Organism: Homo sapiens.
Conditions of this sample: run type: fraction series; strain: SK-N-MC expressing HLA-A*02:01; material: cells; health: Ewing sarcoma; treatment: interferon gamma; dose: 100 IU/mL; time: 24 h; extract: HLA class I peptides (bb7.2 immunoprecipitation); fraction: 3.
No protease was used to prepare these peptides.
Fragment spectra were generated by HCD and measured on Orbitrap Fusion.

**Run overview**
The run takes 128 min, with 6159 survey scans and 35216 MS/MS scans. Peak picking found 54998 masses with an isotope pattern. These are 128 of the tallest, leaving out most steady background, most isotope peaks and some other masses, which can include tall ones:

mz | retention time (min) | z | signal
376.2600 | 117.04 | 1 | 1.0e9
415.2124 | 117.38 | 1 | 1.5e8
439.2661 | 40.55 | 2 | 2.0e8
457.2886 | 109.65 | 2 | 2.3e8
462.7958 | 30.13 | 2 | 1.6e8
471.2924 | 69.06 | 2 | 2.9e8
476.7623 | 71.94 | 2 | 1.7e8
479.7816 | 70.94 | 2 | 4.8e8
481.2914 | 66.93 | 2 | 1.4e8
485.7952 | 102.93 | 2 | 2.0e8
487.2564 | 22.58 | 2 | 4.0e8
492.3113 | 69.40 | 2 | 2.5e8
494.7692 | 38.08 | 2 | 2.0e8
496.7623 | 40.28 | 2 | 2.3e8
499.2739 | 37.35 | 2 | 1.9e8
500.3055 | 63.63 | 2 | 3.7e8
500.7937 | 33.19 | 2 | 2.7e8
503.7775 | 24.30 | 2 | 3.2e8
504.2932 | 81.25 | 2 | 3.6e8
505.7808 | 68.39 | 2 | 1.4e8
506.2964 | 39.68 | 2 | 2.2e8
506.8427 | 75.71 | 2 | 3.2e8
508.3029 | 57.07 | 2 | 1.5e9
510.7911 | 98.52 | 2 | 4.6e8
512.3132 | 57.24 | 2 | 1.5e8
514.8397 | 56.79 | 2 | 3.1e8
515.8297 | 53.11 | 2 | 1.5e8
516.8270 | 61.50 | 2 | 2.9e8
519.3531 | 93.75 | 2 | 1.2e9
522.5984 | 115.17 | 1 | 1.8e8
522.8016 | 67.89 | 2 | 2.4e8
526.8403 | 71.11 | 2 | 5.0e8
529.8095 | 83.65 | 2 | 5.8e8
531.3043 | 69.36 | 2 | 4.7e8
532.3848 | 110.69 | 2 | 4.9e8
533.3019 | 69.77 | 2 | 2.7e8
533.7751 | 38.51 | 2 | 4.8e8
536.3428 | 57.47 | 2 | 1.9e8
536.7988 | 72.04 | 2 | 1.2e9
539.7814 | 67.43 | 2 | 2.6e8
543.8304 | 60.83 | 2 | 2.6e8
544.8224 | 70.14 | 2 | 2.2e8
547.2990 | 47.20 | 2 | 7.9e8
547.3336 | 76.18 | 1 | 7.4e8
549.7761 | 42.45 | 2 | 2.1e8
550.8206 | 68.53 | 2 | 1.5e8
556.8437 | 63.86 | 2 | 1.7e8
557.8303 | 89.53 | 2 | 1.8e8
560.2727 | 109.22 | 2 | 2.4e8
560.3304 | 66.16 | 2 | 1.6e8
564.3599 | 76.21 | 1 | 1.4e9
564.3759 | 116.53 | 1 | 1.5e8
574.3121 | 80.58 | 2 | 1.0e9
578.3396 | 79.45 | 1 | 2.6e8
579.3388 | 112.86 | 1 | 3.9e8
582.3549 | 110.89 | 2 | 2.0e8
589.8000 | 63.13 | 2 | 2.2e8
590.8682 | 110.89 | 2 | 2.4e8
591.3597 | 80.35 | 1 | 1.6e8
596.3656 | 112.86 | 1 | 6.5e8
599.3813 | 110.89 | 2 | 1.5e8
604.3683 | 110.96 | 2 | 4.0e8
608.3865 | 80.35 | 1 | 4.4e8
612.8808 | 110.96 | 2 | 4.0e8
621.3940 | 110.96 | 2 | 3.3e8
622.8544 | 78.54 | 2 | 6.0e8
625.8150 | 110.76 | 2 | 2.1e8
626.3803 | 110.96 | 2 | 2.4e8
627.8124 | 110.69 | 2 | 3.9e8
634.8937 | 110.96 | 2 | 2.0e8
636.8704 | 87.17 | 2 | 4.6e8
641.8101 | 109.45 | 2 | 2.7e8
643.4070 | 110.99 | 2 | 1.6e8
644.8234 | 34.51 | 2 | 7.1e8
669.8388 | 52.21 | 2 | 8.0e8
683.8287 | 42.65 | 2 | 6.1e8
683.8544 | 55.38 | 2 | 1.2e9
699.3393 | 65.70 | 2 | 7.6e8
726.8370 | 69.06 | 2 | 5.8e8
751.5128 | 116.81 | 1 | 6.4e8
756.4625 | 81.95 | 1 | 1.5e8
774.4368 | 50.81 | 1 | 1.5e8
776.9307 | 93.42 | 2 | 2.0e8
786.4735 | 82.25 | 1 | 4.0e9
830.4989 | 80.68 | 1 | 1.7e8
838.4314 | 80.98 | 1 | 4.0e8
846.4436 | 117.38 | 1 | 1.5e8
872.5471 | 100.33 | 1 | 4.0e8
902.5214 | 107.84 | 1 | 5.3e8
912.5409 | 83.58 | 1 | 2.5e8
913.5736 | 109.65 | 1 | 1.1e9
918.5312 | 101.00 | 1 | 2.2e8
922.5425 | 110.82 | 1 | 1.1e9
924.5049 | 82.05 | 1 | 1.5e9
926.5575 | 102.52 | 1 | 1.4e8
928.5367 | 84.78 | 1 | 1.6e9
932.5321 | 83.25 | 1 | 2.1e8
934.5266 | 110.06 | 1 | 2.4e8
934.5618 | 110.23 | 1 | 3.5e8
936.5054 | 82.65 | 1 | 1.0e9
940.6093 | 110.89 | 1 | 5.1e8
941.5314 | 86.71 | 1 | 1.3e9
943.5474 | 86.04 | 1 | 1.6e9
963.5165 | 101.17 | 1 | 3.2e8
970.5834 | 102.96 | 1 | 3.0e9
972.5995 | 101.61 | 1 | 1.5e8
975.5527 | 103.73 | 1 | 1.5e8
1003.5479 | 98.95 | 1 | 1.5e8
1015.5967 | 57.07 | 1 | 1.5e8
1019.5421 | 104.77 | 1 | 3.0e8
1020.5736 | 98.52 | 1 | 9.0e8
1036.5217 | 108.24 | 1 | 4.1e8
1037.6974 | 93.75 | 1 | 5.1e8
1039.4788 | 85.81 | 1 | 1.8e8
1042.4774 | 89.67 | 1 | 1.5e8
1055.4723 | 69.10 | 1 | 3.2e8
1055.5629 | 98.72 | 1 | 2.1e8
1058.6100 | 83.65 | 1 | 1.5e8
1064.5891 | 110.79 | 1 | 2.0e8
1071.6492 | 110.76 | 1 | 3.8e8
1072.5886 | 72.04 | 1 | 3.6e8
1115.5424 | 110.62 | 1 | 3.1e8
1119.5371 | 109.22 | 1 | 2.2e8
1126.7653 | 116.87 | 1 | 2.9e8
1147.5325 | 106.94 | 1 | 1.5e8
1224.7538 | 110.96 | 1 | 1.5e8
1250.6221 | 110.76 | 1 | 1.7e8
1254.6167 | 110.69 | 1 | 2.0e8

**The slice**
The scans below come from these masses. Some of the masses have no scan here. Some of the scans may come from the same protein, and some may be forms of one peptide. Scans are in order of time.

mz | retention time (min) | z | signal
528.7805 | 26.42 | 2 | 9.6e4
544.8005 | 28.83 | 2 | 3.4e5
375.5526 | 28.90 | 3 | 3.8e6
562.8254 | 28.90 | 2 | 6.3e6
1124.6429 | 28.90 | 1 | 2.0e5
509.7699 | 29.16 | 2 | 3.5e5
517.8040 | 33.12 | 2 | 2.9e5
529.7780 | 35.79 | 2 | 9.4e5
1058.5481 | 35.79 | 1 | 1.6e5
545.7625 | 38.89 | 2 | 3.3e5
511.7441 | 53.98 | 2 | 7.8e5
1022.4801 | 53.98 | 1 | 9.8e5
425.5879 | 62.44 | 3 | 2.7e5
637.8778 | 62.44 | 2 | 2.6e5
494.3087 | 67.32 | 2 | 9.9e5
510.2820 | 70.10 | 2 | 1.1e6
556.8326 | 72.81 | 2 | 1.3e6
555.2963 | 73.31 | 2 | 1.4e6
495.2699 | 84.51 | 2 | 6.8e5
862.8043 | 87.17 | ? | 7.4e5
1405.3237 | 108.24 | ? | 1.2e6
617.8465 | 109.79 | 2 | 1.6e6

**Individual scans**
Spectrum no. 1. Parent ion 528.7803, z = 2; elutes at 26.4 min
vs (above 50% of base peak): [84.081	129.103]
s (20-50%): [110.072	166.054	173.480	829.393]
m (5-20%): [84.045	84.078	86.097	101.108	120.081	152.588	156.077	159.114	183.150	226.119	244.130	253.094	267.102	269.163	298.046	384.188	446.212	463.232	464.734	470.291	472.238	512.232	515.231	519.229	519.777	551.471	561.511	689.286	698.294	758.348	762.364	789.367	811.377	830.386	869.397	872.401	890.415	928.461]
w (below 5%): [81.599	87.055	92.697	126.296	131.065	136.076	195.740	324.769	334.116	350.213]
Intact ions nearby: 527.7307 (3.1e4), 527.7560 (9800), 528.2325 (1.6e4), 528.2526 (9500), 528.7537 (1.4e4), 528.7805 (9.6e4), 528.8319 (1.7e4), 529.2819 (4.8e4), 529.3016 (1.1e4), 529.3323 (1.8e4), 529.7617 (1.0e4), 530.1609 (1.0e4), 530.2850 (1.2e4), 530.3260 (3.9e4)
Interpreted peaks: [(269.163, "y2"), (384.188, "y3"), (515.231, "y4"), (758.348, "y6"), (829.393, "y7"), (928.461, "y8"), (464.734, "y8^2"), (463.232, "b8^2"), (811.377, "y7-H2O"), (101.108, "a1"), (519.777, "prec-H2O^2"), (446.212, "internal ADKM"), (512.232, "internal KMDH"), (84.081, "immonium K-NH3"), (86.097, "immonium L/I"), (110.072, "immonium H")]
Possible peptides:
  KVADKMDHL (high)
Protein: FK506-binding protein 15 (FKBP15, Q5T1M5)

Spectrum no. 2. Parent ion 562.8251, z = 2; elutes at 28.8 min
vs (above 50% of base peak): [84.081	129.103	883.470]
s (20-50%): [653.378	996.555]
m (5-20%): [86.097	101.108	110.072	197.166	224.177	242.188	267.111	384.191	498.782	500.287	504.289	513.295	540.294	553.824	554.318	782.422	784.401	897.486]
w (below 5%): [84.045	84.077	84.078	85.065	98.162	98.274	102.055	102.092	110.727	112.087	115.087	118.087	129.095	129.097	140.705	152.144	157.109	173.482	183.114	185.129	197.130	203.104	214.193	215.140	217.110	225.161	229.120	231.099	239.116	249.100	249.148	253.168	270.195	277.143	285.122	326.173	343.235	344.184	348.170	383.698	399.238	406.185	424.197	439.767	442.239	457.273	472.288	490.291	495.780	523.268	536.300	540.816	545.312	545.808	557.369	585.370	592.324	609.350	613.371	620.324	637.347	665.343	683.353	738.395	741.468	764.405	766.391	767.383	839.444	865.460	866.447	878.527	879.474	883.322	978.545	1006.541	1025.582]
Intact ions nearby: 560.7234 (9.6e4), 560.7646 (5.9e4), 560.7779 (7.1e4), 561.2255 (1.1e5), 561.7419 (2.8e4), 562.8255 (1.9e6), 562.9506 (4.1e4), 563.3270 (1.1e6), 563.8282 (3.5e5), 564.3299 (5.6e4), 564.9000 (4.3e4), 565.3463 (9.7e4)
Interpreted peaks: [(118.087, "y1"), (384.191, "y3"), (540.294, "y4"), (653.378, "y5"), (782.422, "y6"), (883.470, "y7"), (442.239, "y7^2"), (996.555, "y8"), (498.782, "y8^2"), (242.188, "b2"), (343.235, "b3"), (585.370, "b5"), (741.468, "b6"), (878.527, "b7"), (439.767, "b7^2"), (504.289, "b8^2"), (229.120, "y2-H2O"), (523.268, "y4-NH3"), (764.405, "y6-H2O"), (865.460, "y7-H2O"), (866.447, "y7-NH3"), (978.545, "y8-H2O"), (224.177, "b2-H2O"), (225.161, "b2-NH3"), (495.780, "b8-NH3^2"), (101.108, "a1"), (214.193, "a2"), (557.369, "a5"), (553.824, "prec-H2O^2"), (554.318, "prec-NH3^2"), (197.130, "internal LT-H2O"), (203.104, "internal TE-CO"), (215.140, "internal LT"), (231.099, "internal TE"), (239.116, "internal HE-CO"), (249.100, "internal HE-H2O"), (267.111, "internal HE"), (270.195, "internal IR"), (326.173, "internal LTE-H2O"), (344.184, "internal LTE"), (399.238, "internal EIR"), (500.287, "internal TEIR"), (536.300, "internal EIRH"), (84.045, "immonium E-H2O"), (84.081, "immonium K-NH3"), (86.097, "immonium L/I"), (102.055, "immonium E"), (110.072, "immonium H"), (112.087, "immonium R-NH3")]
Possible peptides:
  KLTEIRHEV (high)
Protein: Zinc finger MYM-type protein 2 (ZMYM2, Q9UBW7)

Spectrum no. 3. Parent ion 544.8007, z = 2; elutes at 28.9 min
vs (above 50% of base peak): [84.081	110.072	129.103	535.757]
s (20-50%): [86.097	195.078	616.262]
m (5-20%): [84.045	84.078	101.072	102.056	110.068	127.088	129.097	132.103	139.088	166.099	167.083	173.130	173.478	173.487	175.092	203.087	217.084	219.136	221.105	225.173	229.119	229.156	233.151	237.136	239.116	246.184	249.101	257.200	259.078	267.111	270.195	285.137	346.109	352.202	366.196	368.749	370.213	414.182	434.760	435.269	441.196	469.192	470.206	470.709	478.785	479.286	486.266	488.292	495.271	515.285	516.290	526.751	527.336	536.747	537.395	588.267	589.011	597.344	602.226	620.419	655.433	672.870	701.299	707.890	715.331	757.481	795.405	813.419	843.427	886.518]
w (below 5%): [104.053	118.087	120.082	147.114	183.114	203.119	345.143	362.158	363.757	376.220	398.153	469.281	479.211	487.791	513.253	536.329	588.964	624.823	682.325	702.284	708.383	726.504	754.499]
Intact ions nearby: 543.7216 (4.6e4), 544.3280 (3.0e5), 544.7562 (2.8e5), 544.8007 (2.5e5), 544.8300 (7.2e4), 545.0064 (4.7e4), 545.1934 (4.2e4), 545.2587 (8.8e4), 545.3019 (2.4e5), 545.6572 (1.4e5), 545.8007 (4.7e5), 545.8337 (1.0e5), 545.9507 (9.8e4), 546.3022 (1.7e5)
Interpreted peaks: [(118.087, "y1"), (246.184, "y2"), (620.419, "y5"), (757.481, "y6"), (886.518, "y7"), (203.087, "b2"), (469.192, "b4"), (616.262, "b5"), (715.331, "b6"), (843.427, "b7"), (486.266, "b8^2"), (229.156, "y2-NH3"), (434.760, "y7-H2O^2"), (175.092, "a2"), (441.196, "a4"), (588.267, "a5"), (398.153, "internal MEH"), (414.182, "internal EHF"), (513.253, "internal EHFV"), (84.045, "immonium E-H2O"), (84.081, "immonium K-NH3"), (102.056, "immonium E"), (104.053, "immonium M"), (110.072, "immonium H"), (120.082, "immonium F")]
Possible peptides:
  AMEHFVKKV (high)
Protein: A-kinase anchor protein 8-like (AKAP8L, Q9ULX6)
Probably mixed in: QM(ox)SEQVHTL, 2+, precursor 544.76. Ions: y1 132.103, y2 233.151, y3 370.213, y4 469.281, y5 597.344, y7 813.419

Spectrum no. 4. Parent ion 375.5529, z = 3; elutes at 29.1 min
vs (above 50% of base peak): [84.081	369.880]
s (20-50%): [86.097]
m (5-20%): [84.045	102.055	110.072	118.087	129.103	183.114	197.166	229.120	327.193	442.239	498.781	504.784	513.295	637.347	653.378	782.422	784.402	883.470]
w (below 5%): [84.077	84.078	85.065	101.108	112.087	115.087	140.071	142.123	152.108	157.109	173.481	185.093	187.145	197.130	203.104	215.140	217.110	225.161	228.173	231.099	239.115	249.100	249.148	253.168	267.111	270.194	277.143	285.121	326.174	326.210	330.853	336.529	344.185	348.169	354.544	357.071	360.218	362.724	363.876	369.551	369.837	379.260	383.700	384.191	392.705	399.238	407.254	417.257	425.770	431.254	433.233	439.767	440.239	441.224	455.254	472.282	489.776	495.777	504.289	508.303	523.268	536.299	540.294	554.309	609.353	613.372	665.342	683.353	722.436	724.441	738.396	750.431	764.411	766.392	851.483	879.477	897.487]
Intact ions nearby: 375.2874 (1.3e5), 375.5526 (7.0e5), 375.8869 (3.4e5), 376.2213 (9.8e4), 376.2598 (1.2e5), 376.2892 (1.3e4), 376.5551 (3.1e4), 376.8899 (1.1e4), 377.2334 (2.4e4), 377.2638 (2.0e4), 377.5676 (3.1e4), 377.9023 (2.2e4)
Same neutral mass as scan 2, in a different charge state and at about the same time. The peaks in common include that scan's y1, y3, y4, y5, y6, y7, y7^2 and y8^2.
Interpreted peaks: [(118.087, "y1"), (384.191, "y3"), (540.294, "y4"), (653.378, "y5"), (327.193, "y5^2"), (782.422, "y6"), (883.470, "y7"), (442.239, "y7^2"), (498.781, "y8^2"), (472.282, "b4"), (439.767, "b7^2"), (504.289, "b8^2"), (229.120, "y2-H2O"), (523.268, "y4-NH3"), (764.411, "y6-H2O"), (433.233, "y7-H2O^2"), (489.776, "y8-H2O^2"), (225.161, "b2-NH3"), (326.210, "b3-NH3"), (455.254, "b4-NH3"), (724.441, "b6-NH3"), (362.724, "b6-NH3^2"), (431.254, "b7-NH3^2"), (495.777, "b8-NH3^2"), (101.108, "a1"), (369.551, "prec-H2O^3"), (369.880, "prec-NH3^3"), (187.145, "internal LT-CO"), (197.130, "internal LT-H2O"), (203.104, "internal TE-CO"), (215.140, "internal LT"), (231.099, "internal TE"), (239.115, "internal HE-CO"), (249.100, "internal HE-H2O"), (267.111, "internal HE"), (270.194, "internal IR"), (326.174, "internal LTE-H2O"), (344.185, "internal LTE"), (399.238, "internal EIR"), (407.254, "internal IRH"), (536.299, "internal EIRH"), (84.045, "immonium E-H2O"), (84.081, "immonium K-NH3"), (86.097, "immonium L/I"), (102.055, "immonium E"), (110.072, "immonium H"), (112.087, "immonium R-NH3")]
Possible peptides:
  KLTEIRHEV (high)
Protein: Zinc finger MYM-type protein 2 (ZMYM2, Q9UBW7)

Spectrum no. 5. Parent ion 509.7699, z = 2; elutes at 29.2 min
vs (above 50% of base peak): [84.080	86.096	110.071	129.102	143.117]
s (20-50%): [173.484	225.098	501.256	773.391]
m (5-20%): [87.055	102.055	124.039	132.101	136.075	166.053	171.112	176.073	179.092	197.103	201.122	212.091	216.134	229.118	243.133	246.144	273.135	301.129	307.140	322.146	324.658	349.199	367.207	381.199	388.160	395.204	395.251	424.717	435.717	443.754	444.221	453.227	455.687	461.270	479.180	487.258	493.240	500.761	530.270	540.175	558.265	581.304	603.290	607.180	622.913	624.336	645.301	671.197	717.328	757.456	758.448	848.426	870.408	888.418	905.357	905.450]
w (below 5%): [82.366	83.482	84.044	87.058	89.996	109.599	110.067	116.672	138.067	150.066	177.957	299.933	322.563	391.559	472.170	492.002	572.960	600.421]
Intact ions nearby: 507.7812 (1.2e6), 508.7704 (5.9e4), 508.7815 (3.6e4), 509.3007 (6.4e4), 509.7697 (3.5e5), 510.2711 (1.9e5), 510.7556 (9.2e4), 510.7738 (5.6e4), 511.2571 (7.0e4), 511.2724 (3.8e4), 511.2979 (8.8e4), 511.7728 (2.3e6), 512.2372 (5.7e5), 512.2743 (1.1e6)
Interpreted peaks: [(132.101, "y1"), (246.144, "y2"), (461.270, "y4"), (624.336, "y5"), (381.199, "y6^2"), (848.426, "y7"), (424.717, "y7^2"), (171.112, "b2"), (395.204, "b4"), (558.265, "b5"), (645.301, "b6"), (773.391, "b7"), (444.221, "b8^2"), (229.118, "y2-NH3"), (870.408, "b8-NH3"), (143.117, "a2"), (367.207, "a4"), (530.270, "a5"), (500.761, "prec-H2O^2"), (501.256, "prec-NH3^2"), (197.103, "internal SH-CO"), (201.122, "internal LS"), (216.134, "internal SK"), (225.098, "internal SH"), (273.135, "internal HY-CO"), (301.129, "internal HY"), (388.160, "internal SHY"), (493.240, "internal YSKN"), (84.080, "immonium K-NH3"), (86.096, "immonium L/I"), (87.055, "immonium N"), (110.071, "immonium H"), (136.075, "immonium Y")]
Possible peptides:
  GLSHYSKNL (fairly high)
Protein: D-glucuronyl C5-epimerase (GLCE, O94923)

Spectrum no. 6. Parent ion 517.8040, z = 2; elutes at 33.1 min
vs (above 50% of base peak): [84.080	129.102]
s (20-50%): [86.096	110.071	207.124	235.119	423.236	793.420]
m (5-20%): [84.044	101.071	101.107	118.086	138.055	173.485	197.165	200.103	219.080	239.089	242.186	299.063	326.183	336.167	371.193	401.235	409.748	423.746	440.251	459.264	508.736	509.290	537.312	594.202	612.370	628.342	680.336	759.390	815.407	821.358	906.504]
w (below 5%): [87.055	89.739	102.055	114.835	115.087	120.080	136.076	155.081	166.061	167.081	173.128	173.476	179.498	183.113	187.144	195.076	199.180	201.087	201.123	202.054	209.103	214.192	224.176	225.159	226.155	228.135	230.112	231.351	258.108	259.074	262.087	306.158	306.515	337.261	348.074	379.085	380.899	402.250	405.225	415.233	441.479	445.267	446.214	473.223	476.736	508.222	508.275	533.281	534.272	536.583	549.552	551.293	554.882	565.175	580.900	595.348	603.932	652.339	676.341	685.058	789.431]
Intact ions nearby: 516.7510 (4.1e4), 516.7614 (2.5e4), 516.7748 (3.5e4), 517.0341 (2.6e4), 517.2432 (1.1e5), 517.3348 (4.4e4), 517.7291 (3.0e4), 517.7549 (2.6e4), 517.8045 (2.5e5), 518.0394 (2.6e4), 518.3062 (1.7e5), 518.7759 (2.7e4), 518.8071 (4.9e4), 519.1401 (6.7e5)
Interpreted peaks: [(118.086, "y1"), (326.183, "y3"), (423.236, "y4"), (551.293, "y5"), (680.336, "y6"), (793.420, "y7"), (906.504, "y8"), (242.186, "b2"), (612.370, "b5"), (423.746, "b7^2"), (459.264, "b8^2"), (405.225, "y4-H2O"), (534.272, "y5-NH3"), (224.176, "b2-H2O"), (225.159, "b2-NH3"), (337.261, "b3-H2O"), (595.348, "b5-NH3"), (415.233, "b7-NH3^2"), (101.107, "a1"), (214.192, "a2"), (509.290, "prec-NH3^2"), (306.158, "internal PHA"), (371.193, "internal LEQ"), (84.044, "immonium E-H2O"), (84.080, "immonium K-NH3"), (86.096, "immonium L/I"), (101.071, "immonium Q"), (102.055, "immonium E"), (110.071, "immonium H")]
Possible peptides:
  KILEQPHAV (high)
Protein: Ubiquitin carboxyl-terminal hydrolase CYLD (CYLD, Q9NQC7)

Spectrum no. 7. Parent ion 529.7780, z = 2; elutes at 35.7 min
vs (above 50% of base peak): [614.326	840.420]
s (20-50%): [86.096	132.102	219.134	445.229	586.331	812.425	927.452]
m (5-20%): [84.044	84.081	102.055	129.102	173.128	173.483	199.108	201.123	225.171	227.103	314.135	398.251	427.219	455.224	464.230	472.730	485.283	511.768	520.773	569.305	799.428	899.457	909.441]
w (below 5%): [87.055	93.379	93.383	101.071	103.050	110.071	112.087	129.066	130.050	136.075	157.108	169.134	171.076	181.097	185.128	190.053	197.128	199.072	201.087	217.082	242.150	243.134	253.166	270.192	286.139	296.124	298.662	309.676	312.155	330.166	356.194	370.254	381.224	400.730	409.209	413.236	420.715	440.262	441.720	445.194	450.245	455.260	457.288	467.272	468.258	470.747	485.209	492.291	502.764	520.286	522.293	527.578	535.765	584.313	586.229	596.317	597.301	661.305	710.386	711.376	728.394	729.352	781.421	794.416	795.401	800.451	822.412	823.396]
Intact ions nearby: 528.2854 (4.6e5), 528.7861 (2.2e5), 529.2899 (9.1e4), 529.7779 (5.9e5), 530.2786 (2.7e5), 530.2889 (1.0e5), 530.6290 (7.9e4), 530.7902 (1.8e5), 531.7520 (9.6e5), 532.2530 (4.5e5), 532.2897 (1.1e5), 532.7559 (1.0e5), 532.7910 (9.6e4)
Interpreted peaks: [(132.102, "y1"), (219.134, "y2"), (445.229, "y4"), (661.305, "y6"), (270.192, "b2"), (398.251, "b3"), (485.283, "b4"), (614.326, "b5"), (711.376, "b6"), (356.194, "b6^2"), (840.420, "b7"), (420.715, "b7^2"), (927.452, "b8"), (464.230, "b8^2"), (201.123, "y2-H2O"), (330.166, "y3-H2O"), (427.219, "y4-H2O"), (253.166, "b2-NH3"), (381.224, "b3-NH3"), (467.272, "b4-H2O"), (468.258, "b4-NH3"), (596.317, "b5-H2O"), (597.301, "b5-NH3"), (298.662, "b5-H2O^2"), (822.412, "b7-H2O"), (823.396, "b7-NH3"), (909.441, "b8-H2O"), (455.224, "b8-H2O^2"), (370.254, "a3"), (457.288, "a4"), (586.331, "a5"), (812.425, "a7"), (899.457, "a8"), (520.773, "prec-H2O^2"), (199.072, "internal SE-H2O"), (199.108, "internal EP-CO"), (217.082, "internal SE"), (227.103, "internal EP"), (242.150, "internal LQ"), (296.124, "internal SEP-H2O"), (314.135, "internal SEP"), (84.044, "immonium E-H2O"), (86.096, "immonium L/I"), (101.071, "immonium Q"), (102.055, "immonium E"), (112.087, "immonium R-NH3")]
Possible peptides:
  RLQSEPESI (high)
Protein: Clathrin light chain A (CLTA, P09496)

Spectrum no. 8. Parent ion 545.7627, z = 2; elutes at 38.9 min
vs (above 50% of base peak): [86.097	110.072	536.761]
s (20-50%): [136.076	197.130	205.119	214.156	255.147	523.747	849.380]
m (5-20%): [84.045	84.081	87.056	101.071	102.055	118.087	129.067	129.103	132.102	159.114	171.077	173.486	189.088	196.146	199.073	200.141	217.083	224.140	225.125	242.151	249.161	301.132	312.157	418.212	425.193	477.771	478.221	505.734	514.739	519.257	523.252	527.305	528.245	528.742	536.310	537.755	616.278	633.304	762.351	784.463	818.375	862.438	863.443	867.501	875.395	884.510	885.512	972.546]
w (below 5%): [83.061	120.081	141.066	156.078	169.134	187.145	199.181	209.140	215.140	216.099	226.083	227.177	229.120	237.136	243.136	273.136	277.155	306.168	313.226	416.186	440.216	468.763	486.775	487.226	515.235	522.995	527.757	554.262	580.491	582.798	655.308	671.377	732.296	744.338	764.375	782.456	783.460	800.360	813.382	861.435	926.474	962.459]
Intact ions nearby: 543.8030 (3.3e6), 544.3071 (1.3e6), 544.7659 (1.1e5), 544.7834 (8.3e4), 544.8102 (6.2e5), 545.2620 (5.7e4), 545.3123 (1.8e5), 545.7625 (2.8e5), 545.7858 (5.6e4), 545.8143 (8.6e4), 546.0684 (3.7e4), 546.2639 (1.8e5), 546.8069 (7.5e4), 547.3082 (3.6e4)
Interpreted peaks: [(118.087, "y1"), (255.147, "y2"), (418.212, "y3"), (519.257, "y4"), (633.304, "y5"), (762.351, "y6"), (849.380, "y7"), (425.193, "y7^2"), (962.459, "y8"), (242.151, "b2"), (487.226, "b8^2"), (237.136, "y2-H2O"), (616.278, "y5-NH3"), (744.338, "y6-H2O"), (416.186, "y7-H2O^2"), (224.140, "b2-H2O"), (225.125, "b2-NH3"), (312.157, "b3-NH3"), (440.216, "b4-H2O"), (554.262, "b5-H2O"), (655.308, "b6-H2O"), (818.375, "b7-H2O"), (478.221, "b8-H2O^2"), (101.071, "a1"), (214.156, "a2"), (536.761, "prec-H2O^2"), (189.088, "internal SE-CO"), (199.073, "internal SE-H2O"), (216.099, "internal NT"), (217.083, "internal SE"), (273.136, "internal YH-CO"), (301.132, "internal YH"), (84.045, "immonium E-H2O"), (86.097, "immonium L/I"), (87.056, "immonium N"), (102.055, "immonium E"), (110.072, "immonium H"), (136.076, "immonium Y")]
Possible peptides:
  QLSENTYHV (high)
Protein: Paladin (PALD1, Q9ULE6)

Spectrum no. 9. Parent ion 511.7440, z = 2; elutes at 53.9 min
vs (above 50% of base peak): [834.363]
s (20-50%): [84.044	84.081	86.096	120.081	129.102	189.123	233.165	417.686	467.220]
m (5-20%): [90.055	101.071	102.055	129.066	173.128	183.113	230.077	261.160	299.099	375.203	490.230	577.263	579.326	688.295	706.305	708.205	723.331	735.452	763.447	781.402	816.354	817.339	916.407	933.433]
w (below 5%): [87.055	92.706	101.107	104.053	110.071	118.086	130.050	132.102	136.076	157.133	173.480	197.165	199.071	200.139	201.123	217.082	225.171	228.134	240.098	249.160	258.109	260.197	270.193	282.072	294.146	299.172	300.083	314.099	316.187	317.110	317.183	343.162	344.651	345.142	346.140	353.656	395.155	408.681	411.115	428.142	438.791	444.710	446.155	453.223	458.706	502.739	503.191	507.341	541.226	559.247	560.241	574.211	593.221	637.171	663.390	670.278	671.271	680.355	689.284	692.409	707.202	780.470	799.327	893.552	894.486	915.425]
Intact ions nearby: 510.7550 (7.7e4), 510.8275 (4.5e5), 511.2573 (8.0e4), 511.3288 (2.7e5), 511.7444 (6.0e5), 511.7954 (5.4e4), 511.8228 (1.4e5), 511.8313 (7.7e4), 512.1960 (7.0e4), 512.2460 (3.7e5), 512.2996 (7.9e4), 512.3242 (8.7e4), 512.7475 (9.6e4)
Interpreted peaks: [(90.055, "y1"), (189.123, "y2"), (317.183, "y3"), (261.160, "b2"), (375.203, "b3"), (490.230, "b4"), (577.263, "b5"), (706.305, "b6"), (834.363, "b7"), (933.433, "b8"), (299.172, "y3-H2O"), (559.247, "b5-H2O"), (560.241, "b5-NH3"), (688.295, "b6-H2O"), (689.284, "b6-NH3"), (816.354, "b7-H2O"), (817.339, "b7-NH3"), (915.425, "b8-H2O"), (916.407, "b8-NH3"), (233.165, "a2"), (502.739, "prec-H2O^2"), (199.071, "internal SE-H2O"), (200.139, "internal LN-CO"), (217.082, "internal SE"), (228.134, "internal LN"), (230.077, "internal ND"), (240.098, "internal EQ-H2O"), (258.109, "internal EQ"), (299.099, "internal NDS-H2O"), (317.110, "internal NDS"), (343.162, "internal LND"), (345.142, "internal SEQ"), (446.155, "internal NDSE"), (84.044, "immonium E-H2O"), (86.096, "immonium L/I"), (87.055, "immonium N"), (101.071, "immonium Q"), (102.055, "immonium E"), (120.081, "immonium F")]
Possible peptides:
  FLNDSEQVA (high)
Protein: Transmembrane and ubiquitin-like domain-containing protein 1 (TMUB1, Q9BVT8)

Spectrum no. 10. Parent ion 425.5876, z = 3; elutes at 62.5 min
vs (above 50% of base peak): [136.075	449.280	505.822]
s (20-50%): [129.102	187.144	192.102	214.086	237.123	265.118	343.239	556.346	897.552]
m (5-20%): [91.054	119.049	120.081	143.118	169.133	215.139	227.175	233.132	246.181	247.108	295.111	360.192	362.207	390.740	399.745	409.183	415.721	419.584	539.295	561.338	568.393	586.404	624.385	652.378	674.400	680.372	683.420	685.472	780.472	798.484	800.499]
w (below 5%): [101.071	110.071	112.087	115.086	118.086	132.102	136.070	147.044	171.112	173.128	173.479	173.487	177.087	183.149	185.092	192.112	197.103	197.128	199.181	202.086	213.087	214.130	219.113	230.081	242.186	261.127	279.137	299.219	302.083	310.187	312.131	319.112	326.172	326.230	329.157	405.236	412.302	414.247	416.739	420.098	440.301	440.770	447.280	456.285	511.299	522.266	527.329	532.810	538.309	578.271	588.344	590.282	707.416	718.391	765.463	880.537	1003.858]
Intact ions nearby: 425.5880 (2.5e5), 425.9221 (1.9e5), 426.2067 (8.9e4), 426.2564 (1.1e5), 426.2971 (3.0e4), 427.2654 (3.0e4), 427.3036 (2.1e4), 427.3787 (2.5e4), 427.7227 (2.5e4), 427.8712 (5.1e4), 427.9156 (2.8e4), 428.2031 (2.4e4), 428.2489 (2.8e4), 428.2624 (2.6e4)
Interpreted peaks: [(118.086, "y1"), (246.181, "y2"), (685.472, "y6"), (343.239, "y6^2"), (800.499, "y7"), (897.552, "y8"), (449.280, "y8^2"), (505.822, "y9^2"), (556.346, "y10^2"), (265.118, "b2"), (590.282, "b5"), (440.770, "y8-NH3^2"), (247.108, "b2-H2O"), (360.192, "b3-H2O"), (237.123, "a2"), (419.584, "prec-H2O^3"), (185.092, "internal PD-CO"), (187.144, "internal TL-CO"), (197.128, "internal TL-H2O"), (199.181, "internal II-CO"), (213.087, "internal PD"), (214.130, "internal GR"), (215.139, "internal TL"), (227.175, "internal II"), (242.186, "internal IK"), (326.172, "internal LPD"), (329.157, "internal DGR"), (440.301, "internal GRII"), (539.295, "internal PDGRI"), (652.378, "internal PDGRII"), (112.087, "immonium R-NH3"), (136.075, "immonium Y")]
Possible peptides:
  YTLPDGRIIKV (high)
Protein: Actin-related protein 2 (ACTR2, P61160)

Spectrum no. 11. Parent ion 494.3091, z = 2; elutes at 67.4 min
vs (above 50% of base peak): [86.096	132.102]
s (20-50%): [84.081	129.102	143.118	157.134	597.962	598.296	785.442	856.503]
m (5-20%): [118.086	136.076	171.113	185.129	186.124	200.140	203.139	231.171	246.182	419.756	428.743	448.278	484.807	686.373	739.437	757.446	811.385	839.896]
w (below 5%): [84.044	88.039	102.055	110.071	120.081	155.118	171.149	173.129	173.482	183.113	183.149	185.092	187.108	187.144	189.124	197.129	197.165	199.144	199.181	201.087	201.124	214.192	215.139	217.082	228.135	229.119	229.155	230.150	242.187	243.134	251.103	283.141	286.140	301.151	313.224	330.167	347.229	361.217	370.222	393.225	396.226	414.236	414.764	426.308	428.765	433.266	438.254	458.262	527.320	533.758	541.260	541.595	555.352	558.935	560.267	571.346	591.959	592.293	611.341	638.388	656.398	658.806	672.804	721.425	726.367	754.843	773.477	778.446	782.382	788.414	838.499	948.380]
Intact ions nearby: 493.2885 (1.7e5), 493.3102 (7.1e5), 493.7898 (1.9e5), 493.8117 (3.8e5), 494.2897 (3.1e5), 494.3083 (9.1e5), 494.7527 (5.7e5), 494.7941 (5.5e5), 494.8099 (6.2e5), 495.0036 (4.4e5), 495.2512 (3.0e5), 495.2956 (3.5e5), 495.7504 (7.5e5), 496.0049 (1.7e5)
Interpreted peaks: [(132.102, "y1"), (231.171, "y2"), (433.266, "y4"), (242.187, "b2"), (313.224, "b3"), (426.308, "b4"), (555.352, "b5"), (656.398, "b6"), (757.446, "b7"), (428.765, "b8^2"), (638.388, "b6-H2O"), (739.437, "b7-H2O"), (370.222, "b7-H2O^2"), (838.499, "b8-H2O"), (419.756, "b8-H2O^2"), (214.192, "a2"), (84.044, "immonium E-H2O"), (84.081, "immonium K-NH3"), (86.096, "immonium L/I"), (102.055, "immonium E")]
Possible peptides:
  KLALETTVL (high)
Protein: Actin-related protein 2 (ACTR2, P61160)

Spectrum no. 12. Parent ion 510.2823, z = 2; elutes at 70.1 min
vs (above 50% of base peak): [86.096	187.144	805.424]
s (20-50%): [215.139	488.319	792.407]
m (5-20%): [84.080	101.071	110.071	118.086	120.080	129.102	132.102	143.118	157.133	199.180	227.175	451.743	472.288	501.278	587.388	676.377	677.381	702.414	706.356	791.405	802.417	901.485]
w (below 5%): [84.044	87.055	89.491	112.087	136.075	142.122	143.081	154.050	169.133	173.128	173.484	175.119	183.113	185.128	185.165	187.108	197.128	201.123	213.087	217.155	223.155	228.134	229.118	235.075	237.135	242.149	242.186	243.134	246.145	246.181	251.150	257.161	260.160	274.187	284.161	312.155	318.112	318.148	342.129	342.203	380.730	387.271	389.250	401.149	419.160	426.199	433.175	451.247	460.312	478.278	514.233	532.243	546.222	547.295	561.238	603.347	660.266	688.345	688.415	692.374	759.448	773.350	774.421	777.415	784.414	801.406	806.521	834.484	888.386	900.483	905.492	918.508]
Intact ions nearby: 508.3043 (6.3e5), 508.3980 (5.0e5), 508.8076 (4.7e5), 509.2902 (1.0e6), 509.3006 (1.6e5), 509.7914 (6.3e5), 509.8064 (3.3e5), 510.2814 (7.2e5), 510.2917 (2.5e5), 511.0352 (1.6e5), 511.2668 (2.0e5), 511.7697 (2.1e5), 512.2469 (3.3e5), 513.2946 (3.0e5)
Interpreted peaks: [(118.086, "y1"), (274.187, "y2"), (387.271, "y3"), (488.319, "y4"), (587.388, "y5"), (702.414, "y6"), (805.424, "y7"), (918.508, "y8"), (215.139, "b2"), (318.148, "b3"), (433.175, "b4"), (532.243, "b5"), (451.743, "b8^2"), (257.161, "y2-NH3"), (901.485, "y8-NH3"), (451.247, "y8-NH3^2"), (197.128, "b2-H2O"), (514.233, "b5-H2O"), (187.144, "a2"), (501.278, "prec-H2O^2"), (173.128, "internal VT-CO"), (183.113, "internal VT-H2O"), (201.123, "internal VT"), (318.112, "internal CDV"), (419.160, "internal CDVT"), (86.096, "immonium L/I"), (112.087, "immonium R-NH3")]
Possible peptides:
  TLCDVTLRV (high)
Protein: Kelch-like protein 12 (KLHL12, Q53G59)
Probably mixed in: LLDGFPRTV, 2+, precursor 509.29. Ions: b2 227.175, b3 342.203, y4 472.288, y6 676.377, y7 791.405

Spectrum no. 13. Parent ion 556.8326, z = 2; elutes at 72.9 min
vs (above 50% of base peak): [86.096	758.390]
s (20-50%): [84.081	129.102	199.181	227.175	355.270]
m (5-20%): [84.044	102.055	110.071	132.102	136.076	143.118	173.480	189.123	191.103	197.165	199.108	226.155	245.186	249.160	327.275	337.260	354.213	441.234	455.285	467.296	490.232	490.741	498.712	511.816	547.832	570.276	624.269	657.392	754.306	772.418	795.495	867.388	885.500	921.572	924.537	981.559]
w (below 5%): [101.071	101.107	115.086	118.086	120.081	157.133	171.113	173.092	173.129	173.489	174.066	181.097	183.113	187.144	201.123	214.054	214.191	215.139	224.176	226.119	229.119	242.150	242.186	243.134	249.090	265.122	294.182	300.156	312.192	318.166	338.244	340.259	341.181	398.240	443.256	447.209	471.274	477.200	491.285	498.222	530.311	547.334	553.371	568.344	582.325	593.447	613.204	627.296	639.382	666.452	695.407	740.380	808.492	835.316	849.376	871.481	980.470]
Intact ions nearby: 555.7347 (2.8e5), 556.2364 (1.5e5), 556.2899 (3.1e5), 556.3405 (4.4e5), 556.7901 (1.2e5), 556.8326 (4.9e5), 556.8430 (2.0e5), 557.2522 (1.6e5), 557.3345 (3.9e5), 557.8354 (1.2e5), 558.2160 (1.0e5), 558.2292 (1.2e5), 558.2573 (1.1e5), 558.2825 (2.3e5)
Interpreted peaks: [(132.102, "y1"), (189.123, "y2"), (318.166, "y3"), (447.209, "y4"), (758.390, "y7"), (871.481, "y8"), (242.186, "b2"), (355.270, "b3"), (553.371, "b5"), (666.452, "b6"), (795.495, "b7"), (924.537, "b8"), (981.559, "b9"), (491.285, "b9^2"), (171.113, "y2-H2O"), (300.156, "y3-H2O"), (740.380, "y7-H2O"), (224.176, "b2-H2O"), (337.260, "b3-H2O"), (338.244, "b3-NH3"), (101.107, "a1"), (214.191, "a2"), (327.275, "a3"), (547.832, "prec-H2O^2"), (294.182, "internal IPT-H2O"), (312.192, "internal IPT"), (441.234, "internal PTLE"), (570.276, "internal PTLEE"), (627.296, "internal PTLEEG"), (84.044, "immonium E-H2O"), (84.081, "immonium K-NH3"), (86.096, "immonium L/I"), (102.055, "immonium E")]
Possible peptides:
  KIIPTLEEGL (high)
Protein: Heterogeneous nuclear ribonucleoprotein K (HNRNPK, P61978)
Probably mixed in: LLLDPKQLTA, 2+, precursor 556.34. Ions: y2 191.103, b2 227.175, b3 340.259, b4 455.285, y6 657.392, y7 772.418, b7 808.492, y8 885.500, b8 921.572

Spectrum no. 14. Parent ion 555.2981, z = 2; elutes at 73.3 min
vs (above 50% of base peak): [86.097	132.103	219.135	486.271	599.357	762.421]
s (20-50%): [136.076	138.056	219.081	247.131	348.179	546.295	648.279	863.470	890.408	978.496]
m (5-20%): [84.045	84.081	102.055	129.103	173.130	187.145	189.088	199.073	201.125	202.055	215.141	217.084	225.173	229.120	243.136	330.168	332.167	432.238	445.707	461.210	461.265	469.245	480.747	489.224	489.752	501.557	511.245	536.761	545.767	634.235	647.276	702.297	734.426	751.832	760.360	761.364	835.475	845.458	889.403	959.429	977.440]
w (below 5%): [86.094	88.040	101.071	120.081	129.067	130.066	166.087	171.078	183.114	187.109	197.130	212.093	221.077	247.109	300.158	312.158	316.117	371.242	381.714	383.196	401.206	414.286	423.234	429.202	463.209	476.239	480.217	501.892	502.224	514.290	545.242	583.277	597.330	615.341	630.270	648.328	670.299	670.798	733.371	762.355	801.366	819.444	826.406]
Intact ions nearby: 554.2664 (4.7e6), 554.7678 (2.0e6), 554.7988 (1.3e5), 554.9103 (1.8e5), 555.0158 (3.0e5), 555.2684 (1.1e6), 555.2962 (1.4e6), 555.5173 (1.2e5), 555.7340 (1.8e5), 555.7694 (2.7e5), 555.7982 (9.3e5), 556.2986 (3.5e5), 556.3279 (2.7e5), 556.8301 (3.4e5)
Interpreted peaks: [(132.103, "y1"), (247.131, "y2"), (348.179, "y3"), (511.245, "y4"), (371.242, "b3"), (486.271, "b4"), (599.357, "b5"), (762.421, "b6"), (381.714, "b6^2"), (863.470, "b7"), (432.238, "b7^2"), (978.496, "b8"), (489.752, "b8^2"), (229.120, "y2-H2O"), (330.168, "y3-H2O"), (469.245, "b4-NH3"), (845.458, "b7-H2O"), (423.234, "b7-H2O^2"), (480.747, "b8-H2O^2"), (734.426, "a6"), (835.475, "a7"), (546.295, "prec-H2O^2"), (187.145, "internal IT-CO"), (189.088, "internal TD-CO"), (197.130, "internal IT-H2O"), (199.073, "internal TD-H2O"), (215.141, "internal IT"), (217.084, "internal TD"), (86.097, "immonium L/I"), (88.040, "immonium D"), (136.076, "immonium Y")]
Possible peptides:
  RITDLYTDL (high)
Protein: Spectrin beta chain, non-erythrocytic 1 (SPTBN1, Q01082)
Probably mixed in: AM(ox)IEGEIESL, 2+, precursor 554.27. Ions: b2 219.081, y2 219.135, b3 332.167, b4 461.210, y4 461.265, b6 647.276, b7 760.360, b8 889.403

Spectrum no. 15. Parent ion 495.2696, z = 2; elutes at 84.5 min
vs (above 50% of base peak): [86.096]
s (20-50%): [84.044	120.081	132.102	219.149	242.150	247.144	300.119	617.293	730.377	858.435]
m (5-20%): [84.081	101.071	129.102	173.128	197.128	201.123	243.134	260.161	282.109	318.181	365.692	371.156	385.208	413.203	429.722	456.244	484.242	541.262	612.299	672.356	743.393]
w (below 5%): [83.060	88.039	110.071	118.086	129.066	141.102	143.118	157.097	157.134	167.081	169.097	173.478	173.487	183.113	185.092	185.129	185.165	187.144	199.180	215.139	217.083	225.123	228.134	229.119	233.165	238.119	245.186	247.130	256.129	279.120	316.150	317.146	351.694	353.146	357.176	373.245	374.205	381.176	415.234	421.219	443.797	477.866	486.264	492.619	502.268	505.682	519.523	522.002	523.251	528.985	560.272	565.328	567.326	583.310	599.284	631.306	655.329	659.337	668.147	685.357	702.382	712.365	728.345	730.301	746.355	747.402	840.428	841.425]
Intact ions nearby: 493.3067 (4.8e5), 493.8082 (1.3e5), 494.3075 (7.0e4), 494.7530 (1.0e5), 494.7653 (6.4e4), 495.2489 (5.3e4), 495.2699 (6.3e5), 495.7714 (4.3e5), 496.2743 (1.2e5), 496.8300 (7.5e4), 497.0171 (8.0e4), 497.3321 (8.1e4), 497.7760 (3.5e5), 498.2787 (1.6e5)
Interpreted peaks: [(132.102, "y1"), (260.161, "y2"), (373.245, "y3"), (672.356, "y6"), (743.393, "y7"), (247.144, "b2"), (318.181, "b3"), (415.234, "b4"), (502.268, "b5"), (617.293, "b6"), (730.377, "b7"), (858.435, "b8"), (242.150, "y2-H2O"), (243.134, "y2-NH3"), (655.329, "y6-NH3"), (599.284, "b6-H2O"), (712.365, "b7-H2O"), (840.428, "b8-H2O"), (219.149, "a2"), (702.382, "a7"), (486.264, "prec-H2O^2"), (141.102, "internal AP-CO"), (157.097, "internal PS-CO"), (167.081, "internal PS-H2O"), (169.097, "internal AP"), (185.092, "internal PS"), (201.123, "internal DI-CO"), (229.119, "internal DI"), (238.119, "internal APS-H2O"), (256.129, "internal APS"), (282.109, "internal PSD-H2O"), (300.119, "internal PSD"), (316.150, "internal SDI"), (357.176, "internal DIQ"), (371.156, "internal APSD"), (413.203, "internal PSDI"), (541.262, "internal PSDIQ"), (84.044, "immonium Q-NH3"), (86.096, "immonium L/I"), (88.039, "immonium D"), (101.071, "immonium Q"), (120.081, "immonium F")]
Possible peptides:
  FVAPSDIQL (high)
Protein: Zinc finger MYM-type protein 2 (ZMYM2, Q9UBW7)

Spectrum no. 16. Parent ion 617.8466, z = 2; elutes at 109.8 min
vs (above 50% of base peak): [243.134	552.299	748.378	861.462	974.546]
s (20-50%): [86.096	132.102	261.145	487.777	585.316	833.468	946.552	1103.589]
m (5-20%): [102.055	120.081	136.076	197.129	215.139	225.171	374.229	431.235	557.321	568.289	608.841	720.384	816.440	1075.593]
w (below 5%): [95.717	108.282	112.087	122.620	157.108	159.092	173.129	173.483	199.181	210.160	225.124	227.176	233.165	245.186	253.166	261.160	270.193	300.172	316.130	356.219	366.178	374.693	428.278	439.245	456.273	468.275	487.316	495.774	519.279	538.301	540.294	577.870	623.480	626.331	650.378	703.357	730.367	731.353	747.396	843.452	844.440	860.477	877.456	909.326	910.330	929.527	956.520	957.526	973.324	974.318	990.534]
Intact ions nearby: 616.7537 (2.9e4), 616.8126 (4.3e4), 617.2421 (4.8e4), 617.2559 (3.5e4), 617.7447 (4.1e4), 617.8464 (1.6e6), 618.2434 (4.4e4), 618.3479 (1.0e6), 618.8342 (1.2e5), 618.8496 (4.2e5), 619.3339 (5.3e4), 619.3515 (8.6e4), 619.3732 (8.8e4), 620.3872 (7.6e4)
Interpreted peaks: [(132.102, "y1"), (261.145, "y2"), (374.229, "y3"), (487.316, "y4"), (650.378, "y5"), (270.193, "b2"), (456.273, "b3"), (585.316, "b4"), (748.378, "b5"), (374.693, "b5^2"), (861.462, "b6"), (431.235, "b6^2"), (974.546, "b7"), (487.777, "b7^2"), (1103.589, "b8"), (552.299, "b8^2"), (243.134, "y2-H2O"), (356.219, "y3-H2O"), (253.166, "b2-NH3"), (439.245, "b3-NH3"), (568.289, "b4-NH3"), (730.367, "b5-H2O"), (731.353, "b5-NH3"), (366.178, "b5-NH3^2"), (843.452, "b6-H2O"), (844.440, "b6-NH3"), (957.526, "b7-NH3"), (428.278, "a3"), (557.321, "a4"), (720.384, "a5"), (833.468, "a6"), (946.552, "a7"), (1075.593, "a8"), (608.841, "prec-H2O^2"), (199.181, "internal LL-CO"), (227.176, "internal LL"), (300.172, "internal LW"), (316.130, "internal WE"), (519.279, "internal EYLL"), (86.096, "immonium L/I"), (102.055, "immonium E"), (112.087, "immonium R-NH3"), (136.076, "immonium Y"), (159.092, "immonium W")]
Possible peptides:
  RLWEYLLEL (high)
Protein: Spectrin beta chain, non-erythrocytic 1 (SPTBN1, Q01082)

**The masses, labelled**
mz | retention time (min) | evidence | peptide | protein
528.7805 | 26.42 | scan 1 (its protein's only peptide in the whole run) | KVADKMDHL | FKBP15 (rests on one peptide)
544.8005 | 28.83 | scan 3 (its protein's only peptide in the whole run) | AMEHFVKKV | AKAP8L (rests on one peptide)
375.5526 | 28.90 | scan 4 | KLTEIRHEV | ZMYM2
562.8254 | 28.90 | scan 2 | KLTEIRHEV | ZMYM2
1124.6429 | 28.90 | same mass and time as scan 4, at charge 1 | KLTEIRHEV | ZMYM2
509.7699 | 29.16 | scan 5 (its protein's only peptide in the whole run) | GLSHYSKNL | GLCE (rests on one peptide)
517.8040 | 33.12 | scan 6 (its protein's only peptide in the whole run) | KILEQPHAV | CYLD (rests on one peptide)
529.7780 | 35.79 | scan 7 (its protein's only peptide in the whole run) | RLQSEPESI | CLTA (rests on one peptide)
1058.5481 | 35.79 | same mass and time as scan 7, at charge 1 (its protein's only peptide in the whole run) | RLQSEPESI | CLTA (rests on one peptide)
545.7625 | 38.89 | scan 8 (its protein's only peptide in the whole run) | QLSENTYHV | PALD1 (rests on one peptide)
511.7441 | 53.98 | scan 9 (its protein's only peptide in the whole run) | FLNDSEQVA | TMUB1 (rests on one peptide)
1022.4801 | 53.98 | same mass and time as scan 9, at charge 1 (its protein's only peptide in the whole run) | FLNDSEQVA | TMUB1 (rests on one peptide)
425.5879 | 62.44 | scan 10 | YTLPDGRIIKV | ACTR2
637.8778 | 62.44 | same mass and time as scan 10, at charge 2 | YTLPDGRIIKV | ACTR2
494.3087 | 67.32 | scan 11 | KLALETTVL | ACTR2
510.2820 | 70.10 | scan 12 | TLCDVTLRV | KLHL12
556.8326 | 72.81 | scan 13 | KIIPTLEEGL | HNRNPK
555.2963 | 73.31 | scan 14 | RITDLYTDL | SPTBN1
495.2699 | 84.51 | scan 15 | FVAPSDIQL | ZMYM2
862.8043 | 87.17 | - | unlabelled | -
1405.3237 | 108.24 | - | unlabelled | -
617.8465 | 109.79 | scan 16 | RLWEYLLEL | SPTBN1

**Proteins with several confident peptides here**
- Scans 2, 4 and 15: 2 peptides of Zinc finger MYM-type protein 2 (ZMYM2, Q9UBW7). These scans cover residues 430-438 and 629-637 of its 1377 residues.
- Scans 10 and 11: 2 peptides of Actin-related protein 2 (ACTR2, P61160). These scans cover residues 232-240 and 244-254 of its 394 residues.
- Scans 14 and 16: 2 peptides of Spectrin beta chain, non-erythrocytic 1 (SPTBN1, Q01082). These scans cover residues 74-82 and 508-516 of its 2364 residues.